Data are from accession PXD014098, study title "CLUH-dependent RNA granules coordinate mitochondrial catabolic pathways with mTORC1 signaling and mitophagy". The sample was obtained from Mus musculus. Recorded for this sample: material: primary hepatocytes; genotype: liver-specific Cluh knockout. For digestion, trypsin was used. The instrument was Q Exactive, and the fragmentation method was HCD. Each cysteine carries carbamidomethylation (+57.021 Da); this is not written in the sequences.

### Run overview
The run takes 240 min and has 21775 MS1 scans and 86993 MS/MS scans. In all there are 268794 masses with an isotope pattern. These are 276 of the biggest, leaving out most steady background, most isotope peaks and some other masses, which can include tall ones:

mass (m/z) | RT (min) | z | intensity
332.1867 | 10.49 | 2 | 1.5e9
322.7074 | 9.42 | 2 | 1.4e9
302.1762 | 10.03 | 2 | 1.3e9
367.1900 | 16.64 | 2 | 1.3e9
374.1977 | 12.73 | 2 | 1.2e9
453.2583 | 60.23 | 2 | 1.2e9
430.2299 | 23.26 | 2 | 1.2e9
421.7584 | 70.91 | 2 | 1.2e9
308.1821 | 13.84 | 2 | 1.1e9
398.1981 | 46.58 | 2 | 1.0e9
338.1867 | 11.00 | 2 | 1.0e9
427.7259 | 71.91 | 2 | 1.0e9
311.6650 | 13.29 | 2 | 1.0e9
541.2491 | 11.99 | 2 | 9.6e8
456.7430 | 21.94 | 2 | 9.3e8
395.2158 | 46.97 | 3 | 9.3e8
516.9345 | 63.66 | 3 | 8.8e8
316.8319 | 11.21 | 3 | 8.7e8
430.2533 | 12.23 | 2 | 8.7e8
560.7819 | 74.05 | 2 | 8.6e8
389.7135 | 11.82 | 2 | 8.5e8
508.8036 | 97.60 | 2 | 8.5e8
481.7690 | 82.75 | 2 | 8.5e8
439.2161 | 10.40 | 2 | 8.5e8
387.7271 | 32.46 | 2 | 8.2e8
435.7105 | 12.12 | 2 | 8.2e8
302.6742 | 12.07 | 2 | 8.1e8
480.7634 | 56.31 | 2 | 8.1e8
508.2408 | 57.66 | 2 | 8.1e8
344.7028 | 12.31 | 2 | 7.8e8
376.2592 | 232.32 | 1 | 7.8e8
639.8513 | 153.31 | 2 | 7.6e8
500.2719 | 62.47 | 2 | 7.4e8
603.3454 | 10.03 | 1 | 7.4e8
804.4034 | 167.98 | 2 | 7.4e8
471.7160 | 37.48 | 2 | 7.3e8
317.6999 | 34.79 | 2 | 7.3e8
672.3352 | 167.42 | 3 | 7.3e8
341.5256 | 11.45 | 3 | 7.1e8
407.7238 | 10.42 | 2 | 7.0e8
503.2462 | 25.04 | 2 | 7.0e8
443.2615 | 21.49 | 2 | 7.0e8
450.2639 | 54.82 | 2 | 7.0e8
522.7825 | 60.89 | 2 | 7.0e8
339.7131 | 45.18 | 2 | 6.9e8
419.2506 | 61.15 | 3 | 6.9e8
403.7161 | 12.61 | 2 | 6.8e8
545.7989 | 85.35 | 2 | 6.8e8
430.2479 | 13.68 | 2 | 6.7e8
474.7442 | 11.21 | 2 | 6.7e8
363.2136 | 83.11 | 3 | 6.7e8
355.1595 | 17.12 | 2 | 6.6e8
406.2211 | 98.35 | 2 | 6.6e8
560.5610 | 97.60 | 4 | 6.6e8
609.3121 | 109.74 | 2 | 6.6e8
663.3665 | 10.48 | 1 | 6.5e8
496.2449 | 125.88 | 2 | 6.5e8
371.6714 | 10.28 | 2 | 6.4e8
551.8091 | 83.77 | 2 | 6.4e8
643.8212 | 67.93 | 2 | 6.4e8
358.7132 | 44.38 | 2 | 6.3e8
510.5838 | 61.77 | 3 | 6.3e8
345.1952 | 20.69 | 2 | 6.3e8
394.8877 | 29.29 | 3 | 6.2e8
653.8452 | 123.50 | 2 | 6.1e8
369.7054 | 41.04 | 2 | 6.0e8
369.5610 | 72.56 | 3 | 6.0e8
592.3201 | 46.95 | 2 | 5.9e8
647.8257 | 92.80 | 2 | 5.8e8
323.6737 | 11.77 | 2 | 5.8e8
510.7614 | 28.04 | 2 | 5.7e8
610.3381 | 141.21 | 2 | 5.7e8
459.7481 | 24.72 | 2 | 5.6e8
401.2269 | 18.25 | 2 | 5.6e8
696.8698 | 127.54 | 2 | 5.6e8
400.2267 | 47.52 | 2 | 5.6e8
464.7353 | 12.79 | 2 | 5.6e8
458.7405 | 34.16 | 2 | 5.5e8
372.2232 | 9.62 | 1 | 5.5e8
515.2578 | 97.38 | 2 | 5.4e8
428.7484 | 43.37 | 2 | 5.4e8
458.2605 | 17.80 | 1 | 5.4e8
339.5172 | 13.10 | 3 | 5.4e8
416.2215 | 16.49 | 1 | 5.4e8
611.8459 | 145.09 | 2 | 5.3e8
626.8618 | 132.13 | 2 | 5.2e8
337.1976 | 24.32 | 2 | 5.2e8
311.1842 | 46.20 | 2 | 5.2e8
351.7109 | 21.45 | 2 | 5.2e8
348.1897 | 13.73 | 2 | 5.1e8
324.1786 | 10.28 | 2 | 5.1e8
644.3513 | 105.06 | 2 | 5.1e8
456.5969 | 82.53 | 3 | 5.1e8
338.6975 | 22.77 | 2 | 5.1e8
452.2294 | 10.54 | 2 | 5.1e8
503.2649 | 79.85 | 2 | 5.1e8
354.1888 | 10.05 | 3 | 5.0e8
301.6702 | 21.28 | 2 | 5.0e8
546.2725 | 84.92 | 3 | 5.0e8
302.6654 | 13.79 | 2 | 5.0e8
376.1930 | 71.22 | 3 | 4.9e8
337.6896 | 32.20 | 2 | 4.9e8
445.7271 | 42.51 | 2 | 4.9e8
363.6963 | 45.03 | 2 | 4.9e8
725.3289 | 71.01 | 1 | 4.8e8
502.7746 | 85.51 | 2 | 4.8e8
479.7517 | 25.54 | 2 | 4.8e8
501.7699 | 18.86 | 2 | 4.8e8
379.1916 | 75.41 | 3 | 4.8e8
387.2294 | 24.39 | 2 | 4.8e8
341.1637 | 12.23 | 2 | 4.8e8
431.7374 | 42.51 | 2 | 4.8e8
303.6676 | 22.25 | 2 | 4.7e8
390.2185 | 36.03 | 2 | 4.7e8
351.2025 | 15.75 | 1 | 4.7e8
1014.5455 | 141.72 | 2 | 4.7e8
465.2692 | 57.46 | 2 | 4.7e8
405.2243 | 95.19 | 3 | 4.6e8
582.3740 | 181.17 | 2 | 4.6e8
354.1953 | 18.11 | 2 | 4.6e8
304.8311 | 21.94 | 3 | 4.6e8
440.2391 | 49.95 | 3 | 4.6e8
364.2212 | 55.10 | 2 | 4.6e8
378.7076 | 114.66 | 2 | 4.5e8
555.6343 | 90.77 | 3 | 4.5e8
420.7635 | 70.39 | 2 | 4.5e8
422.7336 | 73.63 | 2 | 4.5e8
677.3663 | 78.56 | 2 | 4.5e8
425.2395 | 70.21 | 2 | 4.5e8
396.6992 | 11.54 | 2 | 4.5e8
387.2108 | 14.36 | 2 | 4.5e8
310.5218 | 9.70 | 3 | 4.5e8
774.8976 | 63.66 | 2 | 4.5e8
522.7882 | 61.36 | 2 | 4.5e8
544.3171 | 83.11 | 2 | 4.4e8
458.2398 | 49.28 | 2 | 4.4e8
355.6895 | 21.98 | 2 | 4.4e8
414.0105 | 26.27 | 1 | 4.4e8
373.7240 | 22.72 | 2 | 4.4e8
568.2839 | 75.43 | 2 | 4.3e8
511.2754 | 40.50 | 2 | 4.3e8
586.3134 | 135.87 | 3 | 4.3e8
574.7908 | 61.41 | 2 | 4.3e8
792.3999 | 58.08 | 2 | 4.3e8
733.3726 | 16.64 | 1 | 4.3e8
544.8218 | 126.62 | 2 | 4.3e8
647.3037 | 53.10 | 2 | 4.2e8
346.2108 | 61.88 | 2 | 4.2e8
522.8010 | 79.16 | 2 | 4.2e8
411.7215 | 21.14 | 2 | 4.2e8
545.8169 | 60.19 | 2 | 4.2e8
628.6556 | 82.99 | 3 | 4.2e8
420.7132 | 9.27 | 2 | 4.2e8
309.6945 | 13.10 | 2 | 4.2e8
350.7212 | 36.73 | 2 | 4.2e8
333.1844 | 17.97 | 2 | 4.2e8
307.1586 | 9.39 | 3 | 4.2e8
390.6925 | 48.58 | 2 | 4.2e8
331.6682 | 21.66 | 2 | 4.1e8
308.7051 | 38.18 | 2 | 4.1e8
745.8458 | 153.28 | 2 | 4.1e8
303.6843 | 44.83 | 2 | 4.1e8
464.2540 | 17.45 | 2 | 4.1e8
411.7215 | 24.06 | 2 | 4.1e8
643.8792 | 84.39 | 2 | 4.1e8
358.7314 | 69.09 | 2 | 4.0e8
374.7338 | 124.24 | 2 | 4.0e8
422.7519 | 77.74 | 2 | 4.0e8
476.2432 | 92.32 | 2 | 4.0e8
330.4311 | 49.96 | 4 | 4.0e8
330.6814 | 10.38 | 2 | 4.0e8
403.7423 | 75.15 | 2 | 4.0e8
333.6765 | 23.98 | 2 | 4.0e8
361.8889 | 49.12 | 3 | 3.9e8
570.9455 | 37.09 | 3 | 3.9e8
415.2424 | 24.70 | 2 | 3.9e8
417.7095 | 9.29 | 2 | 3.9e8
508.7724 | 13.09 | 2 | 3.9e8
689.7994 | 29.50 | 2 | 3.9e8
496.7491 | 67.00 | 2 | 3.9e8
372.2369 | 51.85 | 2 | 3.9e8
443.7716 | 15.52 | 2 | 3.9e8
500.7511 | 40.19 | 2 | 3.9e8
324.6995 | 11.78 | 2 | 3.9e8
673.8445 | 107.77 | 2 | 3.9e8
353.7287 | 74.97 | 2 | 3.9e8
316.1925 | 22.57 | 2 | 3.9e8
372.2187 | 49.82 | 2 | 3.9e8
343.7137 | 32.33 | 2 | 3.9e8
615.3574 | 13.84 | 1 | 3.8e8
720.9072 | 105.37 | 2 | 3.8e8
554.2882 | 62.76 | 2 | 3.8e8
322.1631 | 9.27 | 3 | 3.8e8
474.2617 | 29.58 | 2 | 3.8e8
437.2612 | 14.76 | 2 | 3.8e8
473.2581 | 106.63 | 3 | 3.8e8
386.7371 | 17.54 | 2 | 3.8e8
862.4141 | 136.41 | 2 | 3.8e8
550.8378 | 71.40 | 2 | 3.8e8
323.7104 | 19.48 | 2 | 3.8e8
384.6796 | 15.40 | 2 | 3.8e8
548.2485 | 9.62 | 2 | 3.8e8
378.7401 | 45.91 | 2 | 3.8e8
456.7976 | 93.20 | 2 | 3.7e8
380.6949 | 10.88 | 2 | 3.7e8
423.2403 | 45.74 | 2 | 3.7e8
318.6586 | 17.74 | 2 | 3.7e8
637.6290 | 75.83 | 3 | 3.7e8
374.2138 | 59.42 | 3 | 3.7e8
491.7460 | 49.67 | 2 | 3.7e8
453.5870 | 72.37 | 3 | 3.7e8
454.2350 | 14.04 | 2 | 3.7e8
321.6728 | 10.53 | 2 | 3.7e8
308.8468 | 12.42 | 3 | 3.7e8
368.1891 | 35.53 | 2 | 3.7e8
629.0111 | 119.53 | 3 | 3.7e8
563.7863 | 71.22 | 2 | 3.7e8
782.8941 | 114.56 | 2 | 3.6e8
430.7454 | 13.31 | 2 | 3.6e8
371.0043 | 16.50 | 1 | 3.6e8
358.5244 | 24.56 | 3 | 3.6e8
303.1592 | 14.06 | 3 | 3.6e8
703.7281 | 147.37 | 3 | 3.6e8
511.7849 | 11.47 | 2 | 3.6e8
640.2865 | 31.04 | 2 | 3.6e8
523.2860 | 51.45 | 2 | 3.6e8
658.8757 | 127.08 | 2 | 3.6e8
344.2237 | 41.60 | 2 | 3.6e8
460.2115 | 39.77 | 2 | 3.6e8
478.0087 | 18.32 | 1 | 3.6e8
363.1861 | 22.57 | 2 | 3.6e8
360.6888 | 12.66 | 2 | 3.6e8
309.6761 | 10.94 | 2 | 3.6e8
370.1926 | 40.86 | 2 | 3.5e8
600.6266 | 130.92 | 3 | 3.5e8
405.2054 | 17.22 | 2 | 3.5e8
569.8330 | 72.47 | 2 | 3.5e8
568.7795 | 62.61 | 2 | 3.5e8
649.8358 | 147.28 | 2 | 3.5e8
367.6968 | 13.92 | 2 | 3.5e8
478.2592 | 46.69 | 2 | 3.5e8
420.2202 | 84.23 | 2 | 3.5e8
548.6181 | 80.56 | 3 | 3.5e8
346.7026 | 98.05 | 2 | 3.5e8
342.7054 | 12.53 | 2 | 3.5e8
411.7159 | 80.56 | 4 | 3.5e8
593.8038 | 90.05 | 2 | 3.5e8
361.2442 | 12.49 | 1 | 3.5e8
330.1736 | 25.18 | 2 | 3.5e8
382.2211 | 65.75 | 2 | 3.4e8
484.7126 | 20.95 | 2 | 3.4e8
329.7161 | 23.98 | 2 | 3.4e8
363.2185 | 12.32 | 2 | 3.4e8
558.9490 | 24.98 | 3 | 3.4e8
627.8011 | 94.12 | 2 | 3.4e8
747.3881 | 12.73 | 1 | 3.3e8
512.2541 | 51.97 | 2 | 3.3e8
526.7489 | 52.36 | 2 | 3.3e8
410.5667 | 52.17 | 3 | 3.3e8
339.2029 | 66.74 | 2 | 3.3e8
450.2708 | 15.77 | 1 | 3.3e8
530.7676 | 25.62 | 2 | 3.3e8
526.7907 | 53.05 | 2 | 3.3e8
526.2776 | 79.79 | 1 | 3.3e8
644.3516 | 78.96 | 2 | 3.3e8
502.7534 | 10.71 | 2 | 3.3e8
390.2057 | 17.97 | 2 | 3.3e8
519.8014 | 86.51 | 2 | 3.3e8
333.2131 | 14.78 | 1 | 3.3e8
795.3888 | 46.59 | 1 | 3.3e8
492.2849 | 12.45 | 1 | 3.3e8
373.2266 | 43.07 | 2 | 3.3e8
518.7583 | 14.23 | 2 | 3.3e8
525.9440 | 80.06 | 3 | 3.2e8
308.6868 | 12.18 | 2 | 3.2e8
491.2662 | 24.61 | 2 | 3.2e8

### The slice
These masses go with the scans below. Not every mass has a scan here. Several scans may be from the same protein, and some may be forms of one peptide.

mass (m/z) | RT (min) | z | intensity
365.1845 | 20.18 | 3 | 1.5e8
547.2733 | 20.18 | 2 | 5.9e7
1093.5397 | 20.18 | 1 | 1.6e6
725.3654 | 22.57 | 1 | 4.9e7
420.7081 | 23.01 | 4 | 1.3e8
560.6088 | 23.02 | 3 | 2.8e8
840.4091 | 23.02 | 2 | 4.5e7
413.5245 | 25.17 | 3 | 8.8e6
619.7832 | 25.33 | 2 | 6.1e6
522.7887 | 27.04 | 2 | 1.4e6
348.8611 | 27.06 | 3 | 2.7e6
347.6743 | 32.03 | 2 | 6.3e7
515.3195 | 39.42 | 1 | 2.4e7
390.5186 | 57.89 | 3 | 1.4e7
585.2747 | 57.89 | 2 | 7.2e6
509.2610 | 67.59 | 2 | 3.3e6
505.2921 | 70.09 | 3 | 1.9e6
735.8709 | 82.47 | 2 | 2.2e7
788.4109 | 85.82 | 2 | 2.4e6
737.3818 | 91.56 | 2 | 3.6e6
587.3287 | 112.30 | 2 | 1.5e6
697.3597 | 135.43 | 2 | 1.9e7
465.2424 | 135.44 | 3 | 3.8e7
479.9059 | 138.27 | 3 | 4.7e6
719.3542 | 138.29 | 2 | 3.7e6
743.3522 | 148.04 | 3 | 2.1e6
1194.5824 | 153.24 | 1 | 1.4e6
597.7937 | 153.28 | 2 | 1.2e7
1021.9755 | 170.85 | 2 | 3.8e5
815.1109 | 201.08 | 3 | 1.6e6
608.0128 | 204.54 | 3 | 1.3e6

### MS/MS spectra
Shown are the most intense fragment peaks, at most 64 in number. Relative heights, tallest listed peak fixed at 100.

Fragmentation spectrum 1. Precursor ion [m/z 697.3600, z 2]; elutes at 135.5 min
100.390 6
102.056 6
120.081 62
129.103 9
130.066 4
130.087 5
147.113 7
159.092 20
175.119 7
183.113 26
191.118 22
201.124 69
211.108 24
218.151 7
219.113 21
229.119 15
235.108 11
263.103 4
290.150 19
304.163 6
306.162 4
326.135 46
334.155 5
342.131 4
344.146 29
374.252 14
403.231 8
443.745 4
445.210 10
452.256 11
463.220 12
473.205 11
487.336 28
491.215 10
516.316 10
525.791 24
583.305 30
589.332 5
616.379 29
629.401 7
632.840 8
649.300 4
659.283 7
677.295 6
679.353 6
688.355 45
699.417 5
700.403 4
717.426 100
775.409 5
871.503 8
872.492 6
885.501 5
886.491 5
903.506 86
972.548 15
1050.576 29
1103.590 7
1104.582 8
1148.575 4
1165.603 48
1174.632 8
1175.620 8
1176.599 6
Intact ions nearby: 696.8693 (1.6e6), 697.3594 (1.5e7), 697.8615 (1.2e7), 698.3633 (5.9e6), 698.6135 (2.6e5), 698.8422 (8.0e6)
Identified fragments:
mz,ion
147.113,y1+
218.151,y2+
374.252,y3+
487.336,y4+
616.379,y5+
717.426,y6+
903.506,y7+
452.256,y7++
1050.576,y8+
525.791,y8++
1165.603,y9+
583.305,y9++
632.840,y10++
229.119,b2+
344.146,b3+
491.215,b4+
677.295,b5+
129.103,y1-H2O+
130.087,y1-NH3+
699.417,y6-H2O+
700.403,y6-NH3+
885.501,y7-H2O+
443.745,y7-NH3++
1148.575,y9-NH3+
211.108,b2-H2O+
326.135,b3-H2O+
473.205,b4-H2O+
659.283,b5-H2O+
102.056,a1+
201.124,a2+
463.220,a4+
649.300,a5+
688.355,prec-H2O++
235.108,internal DF-CO
263.103,internal DF
306.162,internal FW-CO
334.155,internal FW
120.081,Imm-F
159.092,Imm-W
Assignment: EVDFWTELRAK
Estimated probability: 0.99
Source protein: Liver carboxylesterase 1 (Ces1, Q8VCC2)

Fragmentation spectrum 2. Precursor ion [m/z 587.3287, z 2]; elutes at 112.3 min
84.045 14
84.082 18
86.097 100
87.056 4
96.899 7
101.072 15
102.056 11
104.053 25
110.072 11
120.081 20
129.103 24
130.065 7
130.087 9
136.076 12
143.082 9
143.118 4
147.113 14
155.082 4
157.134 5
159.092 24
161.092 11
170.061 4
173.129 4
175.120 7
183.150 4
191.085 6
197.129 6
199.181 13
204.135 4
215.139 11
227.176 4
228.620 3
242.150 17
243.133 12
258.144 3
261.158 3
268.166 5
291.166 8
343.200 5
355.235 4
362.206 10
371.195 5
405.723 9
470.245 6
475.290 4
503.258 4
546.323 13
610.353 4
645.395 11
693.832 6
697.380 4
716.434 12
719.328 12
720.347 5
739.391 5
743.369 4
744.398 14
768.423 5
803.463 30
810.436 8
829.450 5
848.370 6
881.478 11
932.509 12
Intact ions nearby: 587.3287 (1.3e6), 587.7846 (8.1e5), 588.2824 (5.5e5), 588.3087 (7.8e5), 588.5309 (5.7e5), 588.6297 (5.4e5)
Identified fragments:
mz,ion
147.113,y1+
204.135,y2+
291.166,y3+
362.206,y4+
475.290,y5+
546.323,y6+
645.395,y7+
716.434,y8+
803.463,y9+
932.509,y10+
242.150,b3+
371.195,b4+
129.103,y1-H2O+
130.087,y1-NH3+
101.072,a2+
343.200,a4+
258.144,internal SAV
355.235,internal AVAI
84.045,Imm-E-H2O
84.082,Imm-K-NH3
86.097,Imm-L/I
102.056,Imm-E
Assignment: GALESAVAIASGK
Estimated probability: 0.99
Source protein: Pro-cathepsin H (Ctsh, P49935)

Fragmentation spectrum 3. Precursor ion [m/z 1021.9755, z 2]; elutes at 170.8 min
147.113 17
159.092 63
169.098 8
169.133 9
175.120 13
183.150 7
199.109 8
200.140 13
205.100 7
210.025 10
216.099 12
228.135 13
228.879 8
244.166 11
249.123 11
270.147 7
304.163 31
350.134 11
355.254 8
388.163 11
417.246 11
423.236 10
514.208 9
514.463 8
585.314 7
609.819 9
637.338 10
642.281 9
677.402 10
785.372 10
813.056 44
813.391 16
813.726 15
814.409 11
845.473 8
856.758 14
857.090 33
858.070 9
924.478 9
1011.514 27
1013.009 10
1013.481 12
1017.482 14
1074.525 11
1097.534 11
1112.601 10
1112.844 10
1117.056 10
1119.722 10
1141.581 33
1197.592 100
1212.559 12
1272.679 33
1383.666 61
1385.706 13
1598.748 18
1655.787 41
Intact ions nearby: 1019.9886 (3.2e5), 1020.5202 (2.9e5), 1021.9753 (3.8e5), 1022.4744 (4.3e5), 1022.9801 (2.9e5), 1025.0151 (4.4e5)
Identified fragments:
mz,ion
175.120,y1+
304.163,y2+
417.246,y3+
677.402,y5+
1197.592,y10+
1383.666,y11+
1598.748,y13+
1655.787,y14+
388.163,b3+
514.208,b5-H2O+
216.099,internal SQ
159.092,Imm-W
Assignment: NSWGSQWGENGYFLIER
Estimated probability: 0.99
Source protein: Pro-cathepsin H (Ctsh, P49935)

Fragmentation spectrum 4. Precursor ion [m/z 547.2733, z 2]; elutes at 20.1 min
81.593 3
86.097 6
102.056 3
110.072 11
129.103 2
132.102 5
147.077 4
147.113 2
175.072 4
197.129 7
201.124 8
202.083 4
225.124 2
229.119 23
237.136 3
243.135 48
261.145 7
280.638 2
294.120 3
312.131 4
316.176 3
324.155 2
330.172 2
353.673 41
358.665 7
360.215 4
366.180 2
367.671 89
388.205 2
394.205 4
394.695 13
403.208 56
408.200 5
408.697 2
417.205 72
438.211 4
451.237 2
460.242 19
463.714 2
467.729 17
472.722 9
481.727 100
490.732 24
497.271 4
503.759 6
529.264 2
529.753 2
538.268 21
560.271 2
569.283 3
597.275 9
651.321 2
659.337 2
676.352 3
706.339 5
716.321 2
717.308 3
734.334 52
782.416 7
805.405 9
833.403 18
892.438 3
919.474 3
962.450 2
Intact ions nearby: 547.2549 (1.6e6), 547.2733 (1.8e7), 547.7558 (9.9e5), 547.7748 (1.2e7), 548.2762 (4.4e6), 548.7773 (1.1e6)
Identified fragments:
mz,ion
132.102,y1+
261.145,y2+
360.215,y3+
497.271,y4+
782.416,y6+
919.474,y7+
460.242,y7++
503.759,y8++
175.072,b2+
312.131,b3+
597.275,b5+
734.334,b6+
367.671,b6++
833.403,b7+
417.205,b7++
962.450,b8+
481.727,b8++
243.135,y2-H2O+
451.237,y7-H2O++
294.120,b3-H2O+
716.321,b6-H2O+
717.308,b6-NH3+
358.665,b6-H2O++
408.200,b7-H2O++
472.722,b8-H2O++
147.077,a2+
569.283,a5+
706.339,a6+
805.405,a7+
538.268,prec-H2O++
201.124,internal VE-CO
229.119,internal VE
237.136,internal HV
366.180,internal EHV
560.271,internal HREH
86.097,Imm-L/I
102.056,Imm-E
110.072,Imm-H
Assignment: SSHREHVEL
Estimated probability: 0.99
Source protein: Liver carboxylesterase 1 (Ces1, Q8VCC2)

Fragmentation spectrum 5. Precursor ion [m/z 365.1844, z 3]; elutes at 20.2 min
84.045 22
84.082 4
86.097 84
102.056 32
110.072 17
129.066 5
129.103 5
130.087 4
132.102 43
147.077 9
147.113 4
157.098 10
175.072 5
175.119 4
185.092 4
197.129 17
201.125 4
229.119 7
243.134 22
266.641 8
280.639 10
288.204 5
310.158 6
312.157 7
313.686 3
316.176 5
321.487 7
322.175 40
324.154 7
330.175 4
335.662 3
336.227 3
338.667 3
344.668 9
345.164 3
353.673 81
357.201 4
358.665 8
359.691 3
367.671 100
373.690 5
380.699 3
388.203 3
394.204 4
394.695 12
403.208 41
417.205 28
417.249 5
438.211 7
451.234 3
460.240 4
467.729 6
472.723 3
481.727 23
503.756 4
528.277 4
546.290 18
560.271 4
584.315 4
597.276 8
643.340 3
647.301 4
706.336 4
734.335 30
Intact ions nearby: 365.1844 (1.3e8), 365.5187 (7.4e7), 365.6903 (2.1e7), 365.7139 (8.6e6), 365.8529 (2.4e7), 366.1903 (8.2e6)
Same neutral mass as scan 4, at another charge and at about the same time. Recurring here: that scan's b5+, b6+, b6++, b7++, b8++, y1+, y7++ and y8++.
Identified fragments:
mz,ion
132.102,y1+
460.240,y7++
503.756,y8++
175.072,b2+
597.276,b5+
734.335,b6+
367.671,b6++
417.205,b7++
481.727,b8++
243.134,y2-H2O+
451.234,y7-H2O++
358.665,b6-H2O++
472.723,b8-H2O++
147.077,a2+
706.336,a6+
201.125,internal VE-CO
229.119,internal VE
560.271,internal HREH
84.045,Imm-E-H2O
86.097,Imm-L/I
102.056,Imm-E
110.072,Imm-H
Assignment: SSHREHVEL
Estimated probability: 0.99
Source protein: Liver carboxylesterase 1 (Ces1, Q8VCC2)

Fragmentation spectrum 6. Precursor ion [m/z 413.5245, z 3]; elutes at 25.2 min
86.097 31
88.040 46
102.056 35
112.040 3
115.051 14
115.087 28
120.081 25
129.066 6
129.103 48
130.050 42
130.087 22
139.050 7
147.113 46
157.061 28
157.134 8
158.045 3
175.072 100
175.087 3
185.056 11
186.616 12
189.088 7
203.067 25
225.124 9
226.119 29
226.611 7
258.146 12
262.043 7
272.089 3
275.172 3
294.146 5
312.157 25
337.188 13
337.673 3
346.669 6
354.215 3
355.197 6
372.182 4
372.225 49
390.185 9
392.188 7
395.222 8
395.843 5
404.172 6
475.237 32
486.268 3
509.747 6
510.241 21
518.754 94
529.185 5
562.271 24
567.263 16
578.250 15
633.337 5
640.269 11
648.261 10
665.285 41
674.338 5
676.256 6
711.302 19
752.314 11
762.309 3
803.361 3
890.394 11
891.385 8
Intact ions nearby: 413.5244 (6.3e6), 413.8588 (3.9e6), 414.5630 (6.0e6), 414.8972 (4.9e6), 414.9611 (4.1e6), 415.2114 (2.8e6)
Identified fragments:
mz,ion
147.113,y1+
275.172,y2+
372.225,y3+
186.616,y3++
486.268,y4+
633.337,y5+
395.222,y6++
475.237,y7++
518.754,y8++
562.271,y9++
203.067,b2+
129.103,y1-H2O+
130.087,y1-NH3+
258.146,y2-NH3+
354.215,y3-H2O+
355.197,y3-NH3+
509.747,y8-H2O++
510.241,y8-NH3++
185.056,b2-H2O+
272.089,b3-H2O+
88.040,a1+
175.072,a2+
226.119,internal PQ
404.172,internal SCR
578.250,internal CRFN
120.081,Imm-F
Assignment: DSSCRFNPQK
Estimated probability: 0.99
Source protein: Pro-cathepsin H (Ctsh, P49935)

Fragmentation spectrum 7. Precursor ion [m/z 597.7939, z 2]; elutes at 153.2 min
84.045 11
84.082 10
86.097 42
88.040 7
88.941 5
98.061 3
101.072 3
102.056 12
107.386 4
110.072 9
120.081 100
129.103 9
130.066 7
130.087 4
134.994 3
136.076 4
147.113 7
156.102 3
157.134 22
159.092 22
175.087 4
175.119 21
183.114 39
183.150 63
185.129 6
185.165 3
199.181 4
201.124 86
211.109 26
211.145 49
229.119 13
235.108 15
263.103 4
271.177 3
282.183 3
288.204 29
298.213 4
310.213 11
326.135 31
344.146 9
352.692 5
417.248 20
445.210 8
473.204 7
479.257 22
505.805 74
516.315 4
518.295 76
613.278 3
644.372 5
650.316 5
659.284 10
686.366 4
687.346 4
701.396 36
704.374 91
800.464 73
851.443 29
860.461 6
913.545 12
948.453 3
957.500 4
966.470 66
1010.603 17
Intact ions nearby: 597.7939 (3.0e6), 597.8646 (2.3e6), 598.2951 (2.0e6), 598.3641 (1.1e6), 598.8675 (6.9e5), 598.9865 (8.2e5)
Against scan 1, the neutral mass is about 199.13 Da lighter. The peaks in common include scan 1's b2+ and b3+. Moved by the same mass: that scan's y3+ to 175.119 (y1+ here), y4+ to 288.204 (y2+ here), y5+ to 417.248 (y3+ here), y6+ to 518.295 (y4+ here), y7+ to 704.374 (y5+ here).
Identified fragments:
mz,ion
175.119,y1+
288.204,y2+
417.248,y3+
518.295,y4+
704.374,y5+
352.692,y5++
851.443,y6+
966.470,y7+
229.119,b2+
344.146,b3+
271.177,y2-NH3+
686.366,y5-H2O+
687.346,y5-NH3+
948.453,y7-H2O+
211.109,b2-H2O+
326.135,b3-H2O+
473.204,b4-H2O+
659.284,b5-H2O+
102.056,a1+
201.124,a2+
235.108,internal DF-CO
263.103,internal DF
84.045,Imm-E-H2O
86.097,Imm-L/I
88.040,Imm-D
120.081,Imm-F
159.092,Imm-W
Assignment: EVDFWTELR
Estimated probability: 0.99
Source protein: Liver carboxylesterase 1 (Ces1, Q8VCC2)
Probable second peptide in the scan: AIPIVGQVLER (2+), giving b2+ 185.129, b3+ 282.183, y4+ 516.315, y5+ 644.372, y6+ 701.396, y7+ 800.464, y8+ 913.545, y9+ 1010.603

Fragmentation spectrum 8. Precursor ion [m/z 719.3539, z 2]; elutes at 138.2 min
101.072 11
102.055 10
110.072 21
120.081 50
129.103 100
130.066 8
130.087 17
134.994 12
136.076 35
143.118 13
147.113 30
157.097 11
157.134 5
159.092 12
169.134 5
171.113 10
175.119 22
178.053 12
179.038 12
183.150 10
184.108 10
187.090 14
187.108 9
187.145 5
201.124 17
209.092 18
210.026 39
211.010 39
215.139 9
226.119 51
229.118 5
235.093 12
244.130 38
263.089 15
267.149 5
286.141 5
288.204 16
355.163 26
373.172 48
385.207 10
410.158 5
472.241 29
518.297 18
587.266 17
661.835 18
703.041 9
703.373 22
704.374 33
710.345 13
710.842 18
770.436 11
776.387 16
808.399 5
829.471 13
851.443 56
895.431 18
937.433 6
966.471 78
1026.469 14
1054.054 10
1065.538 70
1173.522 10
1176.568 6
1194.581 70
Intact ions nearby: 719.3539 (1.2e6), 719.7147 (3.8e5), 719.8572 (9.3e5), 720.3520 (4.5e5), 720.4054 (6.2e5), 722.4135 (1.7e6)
Relative to scan 7, this peptide measures about 243.12 Da heavier. The peaks in common include scan 7's y1+, y2+, y4+, y5+, y6+ and y7+. Moved by the same mass: that scan's b2+ to 472.241 (b4+ here), b3+ to 587.266 (b5+ here).
Identified fragments:
mz,ion
175.119,y1+
288.204,y2+
518.297,y4+
704.374,y5+
851.443,y6+
966.471,y7+
1065.538,y8+
1194.581,y9+
244.130,b2+
373.172,b3+
472.241,b4+
587.266,b5+
1176.568,y9-H2O+
226.119,b2-H2O+
355.163,b3-H2O+
710.345,prec-H2O++
710.842,prec-NH3++
201.124,internal EV-CO
229.118,internal EV
102.055,Imm-E
120.081,Imm-F
159.092,Imm-W
Assignment: DKEVDFWTELR
Estimated probability: 0.99
Source protein: Liver carboxylesterase 1 (Ces1, Q8VCC2)

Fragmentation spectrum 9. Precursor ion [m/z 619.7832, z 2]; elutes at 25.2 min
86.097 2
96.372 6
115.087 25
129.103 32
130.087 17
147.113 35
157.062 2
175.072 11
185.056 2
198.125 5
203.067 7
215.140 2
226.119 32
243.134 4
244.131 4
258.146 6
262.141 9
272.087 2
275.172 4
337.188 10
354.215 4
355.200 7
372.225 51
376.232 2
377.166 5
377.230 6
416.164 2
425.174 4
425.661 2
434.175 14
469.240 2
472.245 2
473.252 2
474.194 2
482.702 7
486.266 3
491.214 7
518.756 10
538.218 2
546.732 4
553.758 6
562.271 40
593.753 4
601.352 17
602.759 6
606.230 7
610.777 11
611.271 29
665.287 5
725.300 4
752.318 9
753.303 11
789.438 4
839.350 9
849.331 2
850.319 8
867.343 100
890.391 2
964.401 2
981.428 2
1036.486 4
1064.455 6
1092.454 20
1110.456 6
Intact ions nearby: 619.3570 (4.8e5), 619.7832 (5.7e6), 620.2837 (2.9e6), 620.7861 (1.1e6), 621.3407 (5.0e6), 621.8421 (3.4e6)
The same neutral mass as scan 6, at another charge and at about the same time. Recurring here: that scan's b2+, y1+, y2+, y3+, y4+, y8++ and y9++.
Identified fragments:
mz,ion
147.113,y1+
275.172,y2+
372.225,y3+
486.266,y4+
789.438,y6+
518.756,y8++
562.271,y9++
203.067,b2+
606.230,b5+
753.303,b6+
867.343,b7+
434.175,b7++
964.401,b8+
482.702,b8++
1092.454,b9+
546.732,b9++
129.103,y1-H2O+
130.087,y1-NH3+
258.146,y2-NH3+
354.215,y3-H2O+
355.200,y3-NH3+
469.240,y4-NH3+
553.758,y9-NH3++
185.056,b2-H2O+
272.087,b3-H2O+
849.331,b7-H2O+
850.319,b7-NH3+
425.174,b7-H2O++
425.661,b7-NH3++
474.194,b8-NH3++
538.218,b9-NH3++
175.072,a2+
839.350,a7+
1064.455,a9+
610.777,prec-H2O++
611.271,prec-NH3++
198.125,internal PQ-CO
226.119,internal PQ
Assignment: DSSCRFNPQK
Estimated probability: 0.99
Source protein: Pro-cathepsin H (Ctsh, P49935)

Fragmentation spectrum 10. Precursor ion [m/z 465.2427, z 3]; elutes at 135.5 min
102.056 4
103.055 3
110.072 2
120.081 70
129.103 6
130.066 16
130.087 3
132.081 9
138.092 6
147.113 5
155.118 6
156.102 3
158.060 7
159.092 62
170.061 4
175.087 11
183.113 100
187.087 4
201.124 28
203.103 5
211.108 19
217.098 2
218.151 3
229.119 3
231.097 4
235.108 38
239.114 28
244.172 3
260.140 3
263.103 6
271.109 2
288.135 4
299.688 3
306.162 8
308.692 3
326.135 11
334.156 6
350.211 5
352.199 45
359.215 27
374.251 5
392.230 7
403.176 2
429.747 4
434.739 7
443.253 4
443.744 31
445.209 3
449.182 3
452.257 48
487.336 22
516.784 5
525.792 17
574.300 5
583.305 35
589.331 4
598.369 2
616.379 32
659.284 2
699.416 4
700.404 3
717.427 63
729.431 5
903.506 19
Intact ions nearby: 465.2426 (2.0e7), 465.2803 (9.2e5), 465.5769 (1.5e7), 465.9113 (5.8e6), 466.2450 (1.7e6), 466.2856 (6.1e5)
The same neutral mass as scan 1, in a different charge state and at about the same time. The peaks in common include that scan's y3+, y4+, y5+, y6+, y7+, y7++, y8++ and y9++.
Identified fragments:
mz,ion
147.113,y1+
218.151,y2+
374.251,y3+
487.336,y4+
244.172,y4++
616.379,y5+
308.692,y5++
717.427,y6+
359.215,y6++
903.506,y7+
452.257,y7++
525.792,y8++
583.305,y9++
229.119,b2+
129.103,y1-H2O+
130.087,y1-NH3+
598.369,y5-H2O+
299.688,y5-H2O++
699.416,y6-H2O+
700.404,y6-NH3+
350.211,y6-H2O++
443.253,y7-H2O++
443.744,y7-NH3++
516.784,y8-H2O++
574.300,y9-H2O++
211.108,b2-H2O+
326.135,b3-H2O+
659.284,b5-H2O+
102.056,a1+
201.124,a2+
203.103,internal TE-CO
231.097,internal TE
235.108,internal DF-CO
260.140,internal WT-CO
263.103,internal DF
288.135,internal WT
306.162,internal FW-CO
334.156,internal FW
449.182,internal DFW
120.081,Imm-F
159.092,Imm-W
Assignment: EVDFWTELRAK
Estimated probability: 0.99
Source protein: Liver carboxylesterase 1 (Ces1, Q8VCC2)

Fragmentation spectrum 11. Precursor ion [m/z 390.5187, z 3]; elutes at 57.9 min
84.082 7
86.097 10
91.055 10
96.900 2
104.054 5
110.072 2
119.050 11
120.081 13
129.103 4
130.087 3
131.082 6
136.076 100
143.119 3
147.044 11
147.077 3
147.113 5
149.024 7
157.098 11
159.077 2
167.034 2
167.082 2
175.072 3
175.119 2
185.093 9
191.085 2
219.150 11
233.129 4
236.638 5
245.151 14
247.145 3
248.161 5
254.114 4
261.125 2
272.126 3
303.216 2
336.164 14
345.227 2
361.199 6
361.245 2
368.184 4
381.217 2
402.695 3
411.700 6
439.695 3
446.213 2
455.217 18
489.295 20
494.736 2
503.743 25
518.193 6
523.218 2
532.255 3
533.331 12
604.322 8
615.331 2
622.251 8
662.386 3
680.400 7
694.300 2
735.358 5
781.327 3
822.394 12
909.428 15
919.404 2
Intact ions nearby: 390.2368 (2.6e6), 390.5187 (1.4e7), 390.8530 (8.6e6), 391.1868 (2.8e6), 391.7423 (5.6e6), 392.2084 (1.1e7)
Identified fragments:
mz,ion
147.113,y1+
303.216,y2+
489.295,y3+
245.151,y3++
604.322,y4+
735.358,y5+
368.184,y5++
822.394,y6+
411.700,y6++
909.428,y7+
455.217,y7++
503.743,y8++
336.164,y8+++
261.125,b2+
129.103,y1-H2O+
130.087,y1-NH3+
236.638,y3-NH3++
402.695,y6-H2O++
446.213,y7-H2O++
494.736,y8-H2O++
233.129,a2+
147.077,internal SS-CO
157.098,internal PS-CO
167.082,internal PS-H2O
175.072,internal SS
185.093,internal PS
254.114,internal PSS-H2O
272.126,internal PSS
518.193,internal PSSMD
84.082,Imm-K-NH3
104.054,Imm-M
136.076,Imm-Y
Assignment: YPSSMDWRK
Estimated probability: 0.99
Source protein: Pro-cathepsin H (Ctsh, P49935)

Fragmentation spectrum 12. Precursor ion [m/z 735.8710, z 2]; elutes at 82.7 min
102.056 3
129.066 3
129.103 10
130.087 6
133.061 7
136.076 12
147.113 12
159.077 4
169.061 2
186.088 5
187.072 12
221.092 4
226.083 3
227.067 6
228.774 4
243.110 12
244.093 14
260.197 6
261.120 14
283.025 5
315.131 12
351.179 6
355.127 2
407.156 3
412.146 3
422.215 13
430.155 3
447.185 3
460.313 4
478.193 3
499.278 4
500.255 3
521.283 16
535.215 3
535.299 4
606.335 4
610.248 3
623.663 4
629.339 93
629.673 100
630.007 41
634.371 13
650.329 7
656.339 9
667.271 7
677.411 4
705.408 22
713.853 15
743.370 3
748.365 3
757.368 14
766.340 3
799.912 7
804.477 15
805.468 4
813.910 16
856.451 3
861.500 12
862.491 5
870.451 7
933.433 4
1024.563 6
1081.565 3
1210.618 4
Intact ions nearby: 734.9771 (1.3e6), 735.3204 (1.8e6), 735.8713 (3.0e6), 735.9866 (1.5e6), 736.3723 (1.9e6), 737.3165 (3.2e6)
Identified fragments:
mz,ion
133.061,y1+
261.120,y2+
447.185,y4+
610.248,y5+
667.271,y6+
766.340,y7+
351.179,b3+
422.215,b4+
521.283,b5+
634.371,b6+
705.408,b7+
804.477,b8+
861.500,b9+
1024.563,b10+
1210.618,b12+
243.110,y2-H2O+
244.093,y2-NH3+
430.155,y4-NH3+
933.433,y9-NH3+
677.411,a7+
315.131,internal GEQ
407.156,internal GYGE
478.193,internal YGEQ
102.056,Imm-E
136.076,Imm-Y
Assignment: VNHAVLAVGYGEQN
Estimated probability: 0.99
Source protein: Pro-cathepsin H (Ctsh, P49935)

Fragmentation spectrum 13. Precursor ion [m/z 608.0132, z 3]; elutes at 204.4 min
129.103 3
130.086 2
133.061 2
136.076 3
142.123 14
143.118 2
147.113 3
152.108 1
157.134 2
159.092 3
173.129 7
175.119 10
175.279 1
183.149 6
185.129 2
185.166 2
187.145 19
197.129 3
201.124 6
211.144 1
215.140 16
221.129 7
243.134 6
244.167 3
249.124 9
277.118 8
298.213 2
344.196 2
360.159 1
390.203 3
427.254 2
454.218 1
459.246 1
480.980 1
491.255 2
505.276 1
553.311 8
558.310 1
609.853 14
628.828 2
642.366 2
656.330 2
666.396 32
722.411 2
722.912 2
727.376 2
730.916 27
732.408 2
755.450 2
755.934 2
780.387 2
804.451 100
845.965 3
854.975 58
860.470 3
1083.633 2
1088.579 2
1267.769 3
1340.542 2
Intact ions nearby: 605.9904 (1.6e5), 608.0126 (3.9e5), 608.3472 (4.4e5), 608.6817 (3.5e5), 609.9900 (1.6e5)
Identified fragments:
mz,ion
175.119,y1+
553.311,y8++
609.853,y9++
666.396,y10++
730.916,y11++
804.451,y12++
854.975,y13++
215.140,b2+
491.255,b4+
1088.579,y8-NH3+
845.965,y13-H2O++
197.129,b2-H2O+
344.196,b3-H2O+
187.145,a2+
221.129,internal TF-CO
243.134,internal EL
249.124,internal TF
277.118,internal FE
390.203,internal FEL
136.076,Imm-Y
Assignment: ITFELIYQELLQRR
Estimated probability: 0.99
Source protein: Inter alpha-trypsin inhibitor, heavy chain 4 (Itih4, A6X935)

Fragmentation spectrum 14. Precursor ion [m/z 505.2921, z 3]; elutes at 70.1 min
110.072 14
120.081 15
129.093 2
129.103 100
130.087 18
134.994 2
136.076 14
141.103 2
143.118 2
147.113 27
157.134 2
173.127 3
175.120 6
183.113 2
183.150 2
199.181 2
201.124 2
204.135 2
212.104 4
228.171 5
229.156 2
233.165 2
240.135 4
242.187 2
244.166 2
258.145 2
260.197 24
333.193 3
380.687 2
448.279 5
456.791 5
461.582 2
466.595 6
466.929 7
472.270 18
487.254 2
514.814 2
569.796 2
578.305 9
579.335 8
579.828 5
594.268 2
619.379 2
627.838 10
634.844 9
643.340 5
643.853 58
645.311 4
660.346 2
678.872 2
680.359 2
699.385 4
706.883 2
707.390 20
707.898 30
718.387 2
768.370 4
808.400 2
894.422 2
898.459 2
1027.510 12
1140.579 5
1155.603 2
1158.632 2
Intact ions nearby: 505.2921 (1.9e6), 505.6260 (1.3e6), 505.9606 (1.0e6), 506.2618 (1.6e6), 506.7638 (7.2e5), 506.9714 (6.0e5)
Identified fragments:
mz,ion
147.113,y1+
260.197,y2+
514.814,y8++
579.335,y9++
643.853,y10++
707.898,y11++
472.270,y11+++
228.171,b2+
627.838,b10++
129.103,y1-H2O+
130.087,y1-NH3+
242.187,y2-H2O+
634.844,y10-H2O++
699.385,y11-NH3++
Assignment: VKEEQIRELELK
Estimated probability: 0.99
Source protein: Macoilin (Maco1, Q7TQE6)

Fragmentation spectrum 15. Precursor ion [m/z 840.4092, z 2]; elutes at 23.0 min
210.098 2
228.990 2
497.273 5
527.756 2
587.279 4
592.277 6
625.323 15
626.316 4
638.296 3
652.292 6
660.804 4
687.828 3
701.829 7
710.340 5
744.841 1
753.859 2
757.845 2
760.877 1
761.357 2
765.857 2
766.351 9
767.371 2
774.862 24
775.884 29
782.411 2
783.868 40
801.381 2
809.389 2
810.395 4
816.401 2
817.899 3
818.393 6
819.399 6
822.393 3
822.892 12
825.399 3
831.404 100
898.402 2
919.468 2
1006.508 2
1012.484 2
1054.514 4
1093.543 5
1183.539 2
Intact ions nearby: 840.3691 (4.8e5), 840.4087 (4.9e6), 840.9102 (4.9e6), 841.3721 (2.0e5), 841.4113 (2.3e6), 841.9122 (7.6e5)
Compared with scan 4, the neutral mass is about 586.27 Da heavier. Shared peaks include scan 4's y4+, y6+ and y7+. Moved by the same mass, divided by the ion's charge: that scan's b3+ to 898.402 (b8+ here), b5+ to 1183.539 (b10+ here), b6++ to 660.804 (b11++ here), b7++ to 710.340 (b12++ here), b8++ to 774.862 (b13++ here).
Identified fragments:
mz,ion
497.273,y4+
626.316,y5+
782.411,y6+
919.468,y7+
1006.508,y8+
1093.543,y9+
625.323,y10++
775.884,y13++
587.279,b5+
898.402,b8+
1054.514,b9+
527.756,b9++
1183.539,b10+
592.277,b10++
660.804,b11++
710.340,b12++
774.862,b13++
767.371,y13-NH3++
652.292,b11-NH3++
701.829,b12-NH3++
765.857,b13-H2O++
766.351,b13-NH3++
831.404,prec-H2O++
Assignment: ETAERSSHREHVEL
Estimated probability: 0.99
Source protein: Liver carboxylesterase 1 (Ces1, Q8VCC2)

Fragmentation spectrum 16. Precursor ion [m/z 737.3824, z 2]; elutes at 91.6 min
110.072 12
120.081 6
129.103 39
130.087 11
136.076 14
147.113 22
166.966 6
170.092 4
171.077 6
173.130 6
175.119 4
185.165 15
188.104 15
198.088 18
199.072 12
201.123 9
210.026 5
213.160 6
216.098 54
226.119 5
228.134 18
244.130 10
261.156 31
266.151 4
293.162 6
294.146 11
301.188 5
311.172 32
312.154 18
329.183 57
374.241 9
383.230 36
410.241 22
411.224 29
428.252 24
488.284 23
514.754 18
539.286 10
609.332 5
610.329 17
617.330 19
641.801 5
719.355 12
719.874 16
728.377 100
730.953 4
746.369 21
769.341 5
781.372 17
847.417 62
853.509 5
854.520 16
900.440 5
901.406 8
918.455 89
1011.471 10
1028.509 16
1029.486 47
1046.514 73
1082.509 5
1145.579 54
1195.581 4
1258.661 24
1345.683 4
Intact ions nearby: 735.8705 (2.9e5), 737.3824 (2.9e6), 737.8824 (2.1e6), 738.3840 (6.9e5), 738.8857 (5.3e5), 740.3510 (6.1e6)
Identified fragments:
mz,ion
147.113,y1+
261.156,y2+
374.241,y3+
488.284,y4+
617.330,y5+
746.369,y6+
847.417,y7+
918.455,y8+
1046.514,y9+
1145.579,y10+
1258.661,y11+
216.098,b2+
329.183,b3+
428.252,b4+
129.103,y1-H2O+
130.087,y1-NH3+
244.130,y2-NH3+
900.440,y8-H2O+
1028.509,y9-H2O+
1029.486,y9-NH3+
514.754,y9-H2O++
198.088,b2-H2O+
199.072,b2-NH3+
311.172,b3-H2O+
312.154,b3-NH3+
410.241,b4-H2O+
411.224,b4-NH3+
539.286,b5-NH3+
609.332,b6-H2O+
1082.509,b10-H2O+
188.104,a2+
301.188,a3+
728.377,prec-H2O++
173.130,internal SL-CO
185.165,internal LV-CO
201.123,internal SL
213.160,internal LV
228.134,internal VQ
Assignment: QSLVQATEENLNK
Estimated probability: 0.99
Source protein: Inter alpha-trypsin inhibitor, heavy chain 4 (Itih4, A6X935)

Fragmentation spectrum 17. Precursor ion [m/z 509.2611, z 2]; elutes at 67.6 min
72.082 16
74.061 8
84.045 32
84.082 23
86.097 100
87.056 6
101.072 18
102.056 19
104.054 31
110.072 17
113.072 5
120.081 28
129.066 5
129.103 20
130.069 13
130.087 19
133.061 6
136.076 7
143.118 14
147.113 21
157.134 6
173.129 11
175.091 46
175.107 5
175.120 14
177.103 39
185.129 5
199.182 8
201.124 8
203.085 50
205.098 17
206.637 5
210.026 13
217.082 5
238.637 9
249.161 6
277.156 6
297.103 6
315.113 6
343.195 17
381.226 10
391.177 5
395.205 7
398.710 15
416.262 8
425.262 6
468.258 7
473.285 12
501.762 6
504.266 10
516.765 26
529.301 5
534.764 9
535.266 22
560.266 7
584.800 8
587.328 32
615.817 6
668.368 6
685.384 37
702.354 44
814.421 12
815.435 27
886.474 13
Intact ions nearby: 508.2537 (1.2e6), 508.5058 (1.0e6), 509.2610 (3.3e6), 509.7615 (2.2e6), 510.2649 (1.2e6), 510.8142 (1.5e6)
Identified fragments:
mz,ion
175.120,y1+
416.262,y4+
473.285,y5+
587.328,y6+
702.354,y7+
815.435,y8+
886.474,y9+
203.085,b2+
175.091,a2+
86.097,Imm-L/I
87.056,Imm-N
104.054,Imm-M
Assignment: MALDNGGLAR
Estimated probability: 0.99
Source protein: Inter alpha-trypsin inhibitor, heavy chain 4 (Itih4, A6X935)

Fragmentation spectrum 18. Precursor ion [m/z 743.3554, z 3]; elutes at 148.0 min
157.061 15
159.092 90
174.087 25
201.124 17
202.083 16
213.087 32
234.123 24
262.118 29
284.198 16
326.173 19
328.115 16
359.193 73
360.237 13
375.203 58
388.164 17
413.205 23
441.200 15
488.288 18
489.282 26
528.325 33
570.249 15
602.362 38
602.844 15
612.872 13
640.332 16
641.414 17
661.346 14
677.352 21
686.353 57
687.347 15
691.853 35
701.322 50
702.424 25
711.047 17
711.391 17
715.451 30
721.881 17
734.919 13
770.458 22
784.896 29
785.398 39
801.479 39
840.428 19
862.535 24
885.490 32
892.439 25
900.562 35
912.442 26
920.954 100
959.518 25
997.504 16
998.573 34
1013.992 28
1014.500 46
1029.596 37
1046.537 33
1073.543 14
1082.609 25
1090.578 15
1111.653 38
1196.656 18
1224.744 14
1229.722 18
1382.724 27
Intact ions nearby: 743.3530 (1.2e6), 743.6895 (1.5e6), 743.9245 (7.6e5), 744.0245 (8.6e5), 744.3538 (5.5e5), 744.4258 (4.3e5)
Against scan 3, the neutral mass is about 185.11 Da heavier. Recurring here: that scan's b3+. Shifted by that mass: that scan's y1+ to 360.237 (y3+ here), y2+ to 489.282 (y4+ here), y3+ to 602.362 (y5+ here), y10+ to 1382.724 (y12+ here).
Identified fragments:
mz,ion
360.237,y3+
489.282,y4+
602.362,y5+
715.451,y6+
1082.609,y9+
1196.656,y10+
1382.724,y12+
691.853,y12++
784.896,y13++
892.439,y15++
920.954,y16++
1013.992,y17++
202.083,b2+
388.164,b3+
840.428,y14-NH3++
912.442,y16-NH3++
174.087,a2+
159.092,Imm-W
785.398,y13++ M+1
1014.500,y17++ M+1
Assignment: NSWGSQWGENGYFLIERGK
Estimated probability: 0.99
Source protein: Pro-cathepsin H (Ctsh, P49935)

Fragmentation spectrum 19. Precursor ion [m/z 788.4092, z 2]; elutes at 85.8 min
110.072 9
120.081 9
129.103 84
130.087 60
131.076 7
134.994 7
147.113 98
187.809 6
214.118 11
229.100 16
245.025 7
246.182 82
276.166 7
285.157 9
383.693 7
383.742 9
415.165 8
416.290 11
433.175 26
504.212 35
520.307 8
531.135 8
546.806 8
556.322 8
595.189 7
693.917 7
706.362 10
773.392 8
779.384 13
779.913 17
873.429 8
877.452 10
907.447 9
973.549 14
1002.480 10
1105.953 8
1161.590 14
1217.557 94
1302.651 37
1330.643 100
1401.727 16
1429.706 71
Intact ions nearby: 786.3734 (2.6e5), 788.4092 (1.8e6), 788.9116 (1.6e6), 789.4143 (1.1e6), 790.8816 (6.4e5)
Identified fragments:
mz,ion
147.113,y1+
246.182,y2+
416.290,y4+
973.549,y10+
433.175,b4+
504.212,b5+
873.429,b9+
1002.480,b10+
1217.557,b13+
1330.643,b14+
1429.706,b15+
129.103,y1-H2O+
130.087,y1-NH3+
415.165,b4-H2O+
706.362,b15-H2O++
1302.651,a14+
1401.727,a15+
779.913,prec-NH3++
Assignment: (pyro)-QYSAAVGRGESAGIVK
Estimated probability: 0.99
Source protein: Inter alpha-trypsin inhibitor, heavy chain 4 (Itih4, A6X935)

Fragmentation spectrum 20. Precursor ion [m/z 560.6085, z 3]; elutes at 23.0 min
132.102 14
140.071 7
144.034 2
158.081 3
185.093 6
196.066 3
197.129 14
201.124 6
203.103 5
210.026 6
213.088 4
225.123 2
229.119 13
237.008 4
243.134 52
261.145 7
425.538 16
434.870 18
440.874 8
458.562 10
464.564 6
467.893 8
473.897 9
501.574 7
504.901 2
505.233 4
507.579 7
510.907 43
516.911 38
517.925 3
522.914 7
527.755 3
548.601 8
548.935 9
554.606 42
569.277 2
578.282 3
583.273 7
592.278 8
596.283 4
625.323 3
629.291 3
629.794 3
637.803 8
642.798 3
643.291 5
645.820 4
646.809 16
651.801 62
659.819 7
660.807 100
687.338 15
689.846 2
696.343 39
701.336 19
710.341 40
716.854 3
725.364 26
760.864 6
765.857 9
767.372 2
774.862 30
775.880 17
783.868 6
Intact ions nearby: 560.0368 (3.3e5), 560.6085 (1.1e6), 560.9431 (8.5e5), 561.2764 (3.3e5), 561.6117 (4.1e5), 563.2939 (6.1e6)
The same neutral mass as scan 15, at another charge and at about the same time. Recurring here: scan 15's b9++, b10++, b11++, b12++, b13++ and y10++.
Identified fragments:
mz,ion
132.102,y1+
261.145,y2+
625.323,y10++
689.846,y11++
725.364,y12++
527.755,b9++
592.278,b10++
660.807,b11++
710.341,b12++
774.862,b13++
243.134,y2-H2O+
716.854,y12-NH3++
767.372,y13-NH3++
213.088,b2-H2O+
583.273,b10-H2O++
651.801,b11-H2O++
701.336,b12-H2O++
765.857,b13-H2O++
203.103,a2+
554.606,prec-H2O+++
201.124,internal VE-CO
229.119,internal VE
Assignment: ETAERSSHREHVEL
Estimated probability: 0.99
Source protein: Liver carboxylesterase 1 (Ces1, Q8VCC2)

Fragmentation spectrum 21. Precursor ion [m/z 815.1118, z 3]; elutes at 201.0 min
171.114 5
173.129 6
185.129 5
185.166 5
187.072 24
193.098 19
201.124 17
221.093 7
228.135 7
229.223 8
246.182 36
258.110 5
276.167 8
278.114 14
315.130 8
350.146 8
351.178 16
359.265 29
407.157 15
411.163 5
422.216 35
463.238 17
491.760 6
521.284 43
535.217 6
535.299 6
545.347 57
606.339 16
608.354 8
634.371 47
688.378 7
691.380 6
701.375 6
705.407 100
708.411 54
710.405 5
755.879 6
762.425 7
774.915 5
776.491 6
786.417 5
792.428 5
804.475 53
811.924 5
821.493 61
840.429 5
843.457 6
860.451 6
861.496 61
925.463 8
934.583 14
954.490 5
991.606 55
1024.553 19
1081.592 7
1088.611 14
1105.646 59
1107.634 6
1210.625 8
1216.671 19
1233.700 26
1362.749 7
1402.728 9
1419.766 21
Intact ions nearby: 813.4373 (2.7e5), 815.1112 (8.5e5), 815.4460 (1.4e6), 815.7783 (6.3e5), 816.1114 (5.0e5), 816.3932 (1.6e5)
Compared with scan 12, the neutral mass is about 972.59 Da heavier. The peaks in common include scan 12's b4+, b5+, b6+, b7+, b8+, b9+, b10+ and b12+. Shifted by that mass: that scan's y1+ to 1105.646 (y9+ here), y2+ to 1233.700 (y10+ here), y4+ to 1419.766 (y12+ here).
Identified fragments:
mz,ion
246.182,y2+
359.265,y3+
545.347,y4+
708.411,y5+
821.493,y6+
934.583,y7+
991.606,y8+
1105.646,y9+
1233.700,y10+
1362.749,y11+
1419.766,y12+
351.178,b3+
422.216,b4+
521.284,b5+
634.371,b6+
705.407,b7+
804.475,b8+
861.496,b9+
1024.553,b10+
1081.592,b11+
1210.625,b12+
811.924,b16++
691.380,y5-NH3+
1088.611,y9-NH3+
1216.671,y10-NH3+
1402.728,y12-NH3+
701.375,y12-H2O++
688.378,b7-NH3+
171.114,internal AV
185.129,internal LA
187.072,internal GE
193.098,internal GY-CO
221.093,internal GY
228.135,internal AVG
258.110,internal EQ
278.114,internal GYG
315.130,internal GEQ
407.157,internal GYGE
463.238,internal LYW
Assignment: VNHAVLAVGYGEQNGLLYWIVK
Estimated probability: 0.99
Source protein: Pro-cathepsin H (Ctsh, P49935)

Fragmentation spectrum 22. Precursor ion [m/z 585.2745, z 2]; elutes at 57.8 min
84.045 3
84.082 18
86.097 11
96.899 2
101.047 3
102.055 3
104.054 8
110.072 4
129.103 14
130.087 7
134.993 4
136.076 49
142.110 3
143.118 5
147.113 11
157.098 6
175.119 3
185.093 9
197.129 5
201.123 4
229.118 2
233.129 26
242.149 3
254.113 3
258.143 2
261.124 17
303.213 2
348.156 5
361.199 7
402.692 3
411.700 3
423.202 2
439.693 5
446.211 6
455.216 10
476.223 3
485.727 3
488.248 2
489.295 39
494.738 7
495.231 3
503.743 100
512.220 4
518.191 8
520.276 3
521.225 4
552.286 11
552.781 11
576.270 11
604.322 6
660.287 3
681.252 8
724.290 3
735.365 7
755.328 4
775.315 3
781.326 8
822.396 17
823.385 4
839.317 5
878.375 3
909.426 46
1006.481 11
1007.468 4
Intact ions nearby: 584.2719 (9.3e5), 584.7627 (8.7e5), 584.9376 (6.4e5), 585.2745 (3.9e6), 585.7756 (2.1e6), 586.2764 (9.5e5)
Same neutral mass as scan 11, in a different charge state and at about the same time. The peaks in common include that scan's y3+, y4+, y5+, y6+, y6++, y7+, y7++ and y8++.
Identified fragments:
mz,ion
147.113,y1+
303.213,y2+
489.295,y3+
604.322,y4+
735.365,y5+
822.396,y6+
411.700,y6++
909.426,y7+
455.216,y7++
1006.481,y8+
503.743,y8++
261.124,b2+
348.156,b3+
681.252,b6+
512.220,b8++
129.103,y1-H2O+
130.087,y1-NH3+
402.692,y6-H2O++
446.211,y7-H2O++
494.738,y8-H2O++
495.231,y8-NH3++
233.129,a2+
576.270,prec-H2O++
157.098,internal PS-CO
185.093,internal PS
518.191,internal PSSMD
84.082,Imm-K-NH3
104.054,Imm-M
136.076,Imm-Y
Assignment: YPSSMDWRK
Estimated probability: 0.99
Source protein: Pro-cathepsin H (Ctsh, P49935)

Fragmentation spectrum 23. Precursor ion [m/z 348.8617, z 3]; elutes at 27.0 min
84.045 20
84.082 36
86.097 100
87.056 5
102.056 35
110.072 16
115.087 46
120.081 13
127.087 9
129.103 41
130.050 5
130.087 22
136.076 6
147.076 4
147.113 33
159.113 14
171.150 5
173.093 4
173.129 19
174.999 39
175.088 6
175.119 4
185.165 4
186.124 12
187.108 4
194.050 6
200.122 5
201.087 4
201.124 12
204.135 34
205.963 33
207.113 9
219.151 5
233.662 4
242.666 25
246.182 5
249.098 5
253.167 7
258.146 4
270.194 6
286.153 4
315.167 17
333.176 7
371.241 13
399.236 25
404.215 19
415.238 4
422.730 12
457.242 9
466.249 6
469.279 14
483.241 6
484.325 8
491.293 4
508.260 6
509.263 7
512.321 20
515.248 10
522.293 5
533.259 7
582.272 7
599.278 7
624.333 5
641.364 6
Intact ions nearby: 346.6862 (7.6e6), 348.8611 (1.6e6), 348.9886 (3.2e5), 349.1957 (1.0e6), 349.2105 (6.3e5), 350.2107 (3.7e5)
Identified fragments:
mz,ion
147.113,y1+
204.135,y2+
333.176,y3+
404.215,y4+
533.259,y5+
466.249,y8++
270.194,b2+
399.236,b3+
200.122,b3++
512.321,b4+
641.364,b5+
129.103,y1-H2O+
130.087,y1-NH3+
186.124,y2-H2O+
187.108,y2-NH3+
315.167,y3-H2O+
515.248,y5-H2O+
457.242,y8-H2O++
253.167,b2-NH3+
127.087,b2-NH3++
624.333,b5-NH3+
371.241,a3+
484.325,a4+
173.093,internal EA-CO
201.087,internal EA
286.153,internal RE
84.045,Imm-E-H2O
84.082,Imm-K-NH3
86.097,Imm-L/I
102.056,Imm-E
Assignment: IRELEAEGK
Estimated probability: 0.99
Source protein: Macoilin (Maco1, Q7TQE6)

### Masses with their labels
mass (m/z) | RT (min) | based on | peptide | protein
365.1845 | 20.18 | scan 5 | SSHREHVEL | Ces1
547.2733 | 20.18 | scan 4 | SSHREHVEL | Ces1
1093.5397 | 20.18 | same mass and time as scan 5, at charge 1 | SSHREHVEL | Ces1
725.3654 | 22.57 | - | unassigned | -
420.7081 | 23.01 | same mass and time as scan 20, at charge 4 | ETAERSSHREHVEL | Ces1
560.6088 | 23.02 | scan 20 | ETAERSSHREHVEL | Ces1
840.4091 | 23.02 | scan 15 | ETAERSSHREHVEL | Ces1
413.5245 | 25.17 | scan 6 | DSSCRFNPQK | Ctsh
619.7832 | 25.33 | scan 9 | DSSCRFNPQK | Ctsh
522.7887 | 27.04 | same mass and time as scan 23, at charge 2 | IRELEAEGK | Maco1
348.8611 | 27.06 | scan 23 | IRELEAEGK | Maco1
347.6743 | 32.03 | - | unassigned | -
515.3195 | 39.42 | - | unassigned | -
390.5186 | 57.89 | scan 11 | YPSSMDWRK | Ctsh
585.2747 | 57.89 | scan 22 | YPSSMDWRK | Ctsh
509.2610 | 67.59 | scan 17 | MALDNGGLAR | Itih4
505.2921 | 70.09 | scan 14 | VKEEQIRELELK | Maco1
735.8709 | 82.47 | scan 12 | VNHAVLAVGYGEQN | Ctsh
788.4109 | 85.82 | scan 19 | (pyro)-QYSAAVGRGESAGIVK | Itih4
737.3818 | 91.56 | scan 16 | QSLVQATEENLNK | Itih4
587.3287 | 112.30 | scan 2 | GALESAVAIASGK | Ctsh
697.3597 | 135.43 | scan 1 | EVDFWTELRAK | Ces1
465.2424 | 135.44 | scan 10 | EVDFWTELRAK | Ces1
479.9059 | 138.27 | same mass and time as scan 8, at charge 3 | DKEVDFWTELR | Ces1
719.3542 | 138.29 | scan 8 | DKEVDFWTELR | Ces1
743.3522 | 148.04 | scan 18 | NSWGSQWGENGYFLIERGK | Ctsh
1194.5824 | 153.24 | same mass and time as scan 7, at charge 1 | EVDFWTELR | Ces1
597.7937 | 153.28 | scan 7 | EVDFWTELR | Ces1
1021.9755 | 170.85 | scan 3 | NSWGSQWGENGYFLIER | Ctsh
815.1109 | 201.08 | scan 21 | VNHAVLAVGYGEQNGLLYWIVK | Ctsh
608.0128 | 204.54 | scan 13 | ITFELIYQELLQRR | Itih4

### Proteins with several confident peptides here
- Scans 1, 4, 5, 7, 8, 10, 15 and 20: 5 peptides of Liver carboxylesterase 1 (Ces1, Q8VCC2). These scans cover residues 539-565 of its 565 residues.
- Scans 2, 3, 6, 9, 11, 12, 18, 21 and 22: 7 peptides of Pro-cathepsin H (Ctsh, P49935). These scans cover residues 114-122, 146-158, 209-218 and 277-317 of its 333 residues.
- Scans 13, 16, 17 and 19: 4 peptides of Inter alpha-trypsin inhibitor, heavy chain 4 (Itih4, A6X935). These scans cover residues 104-119, 140-153, 324-336 and 429-438 of its 942 residues.
- Scans 14 and 23: 2 peptides of Macoilin (Maco1, Q7TQE6). These scans cover residues 510-518 and 526-537 of its 664 residues.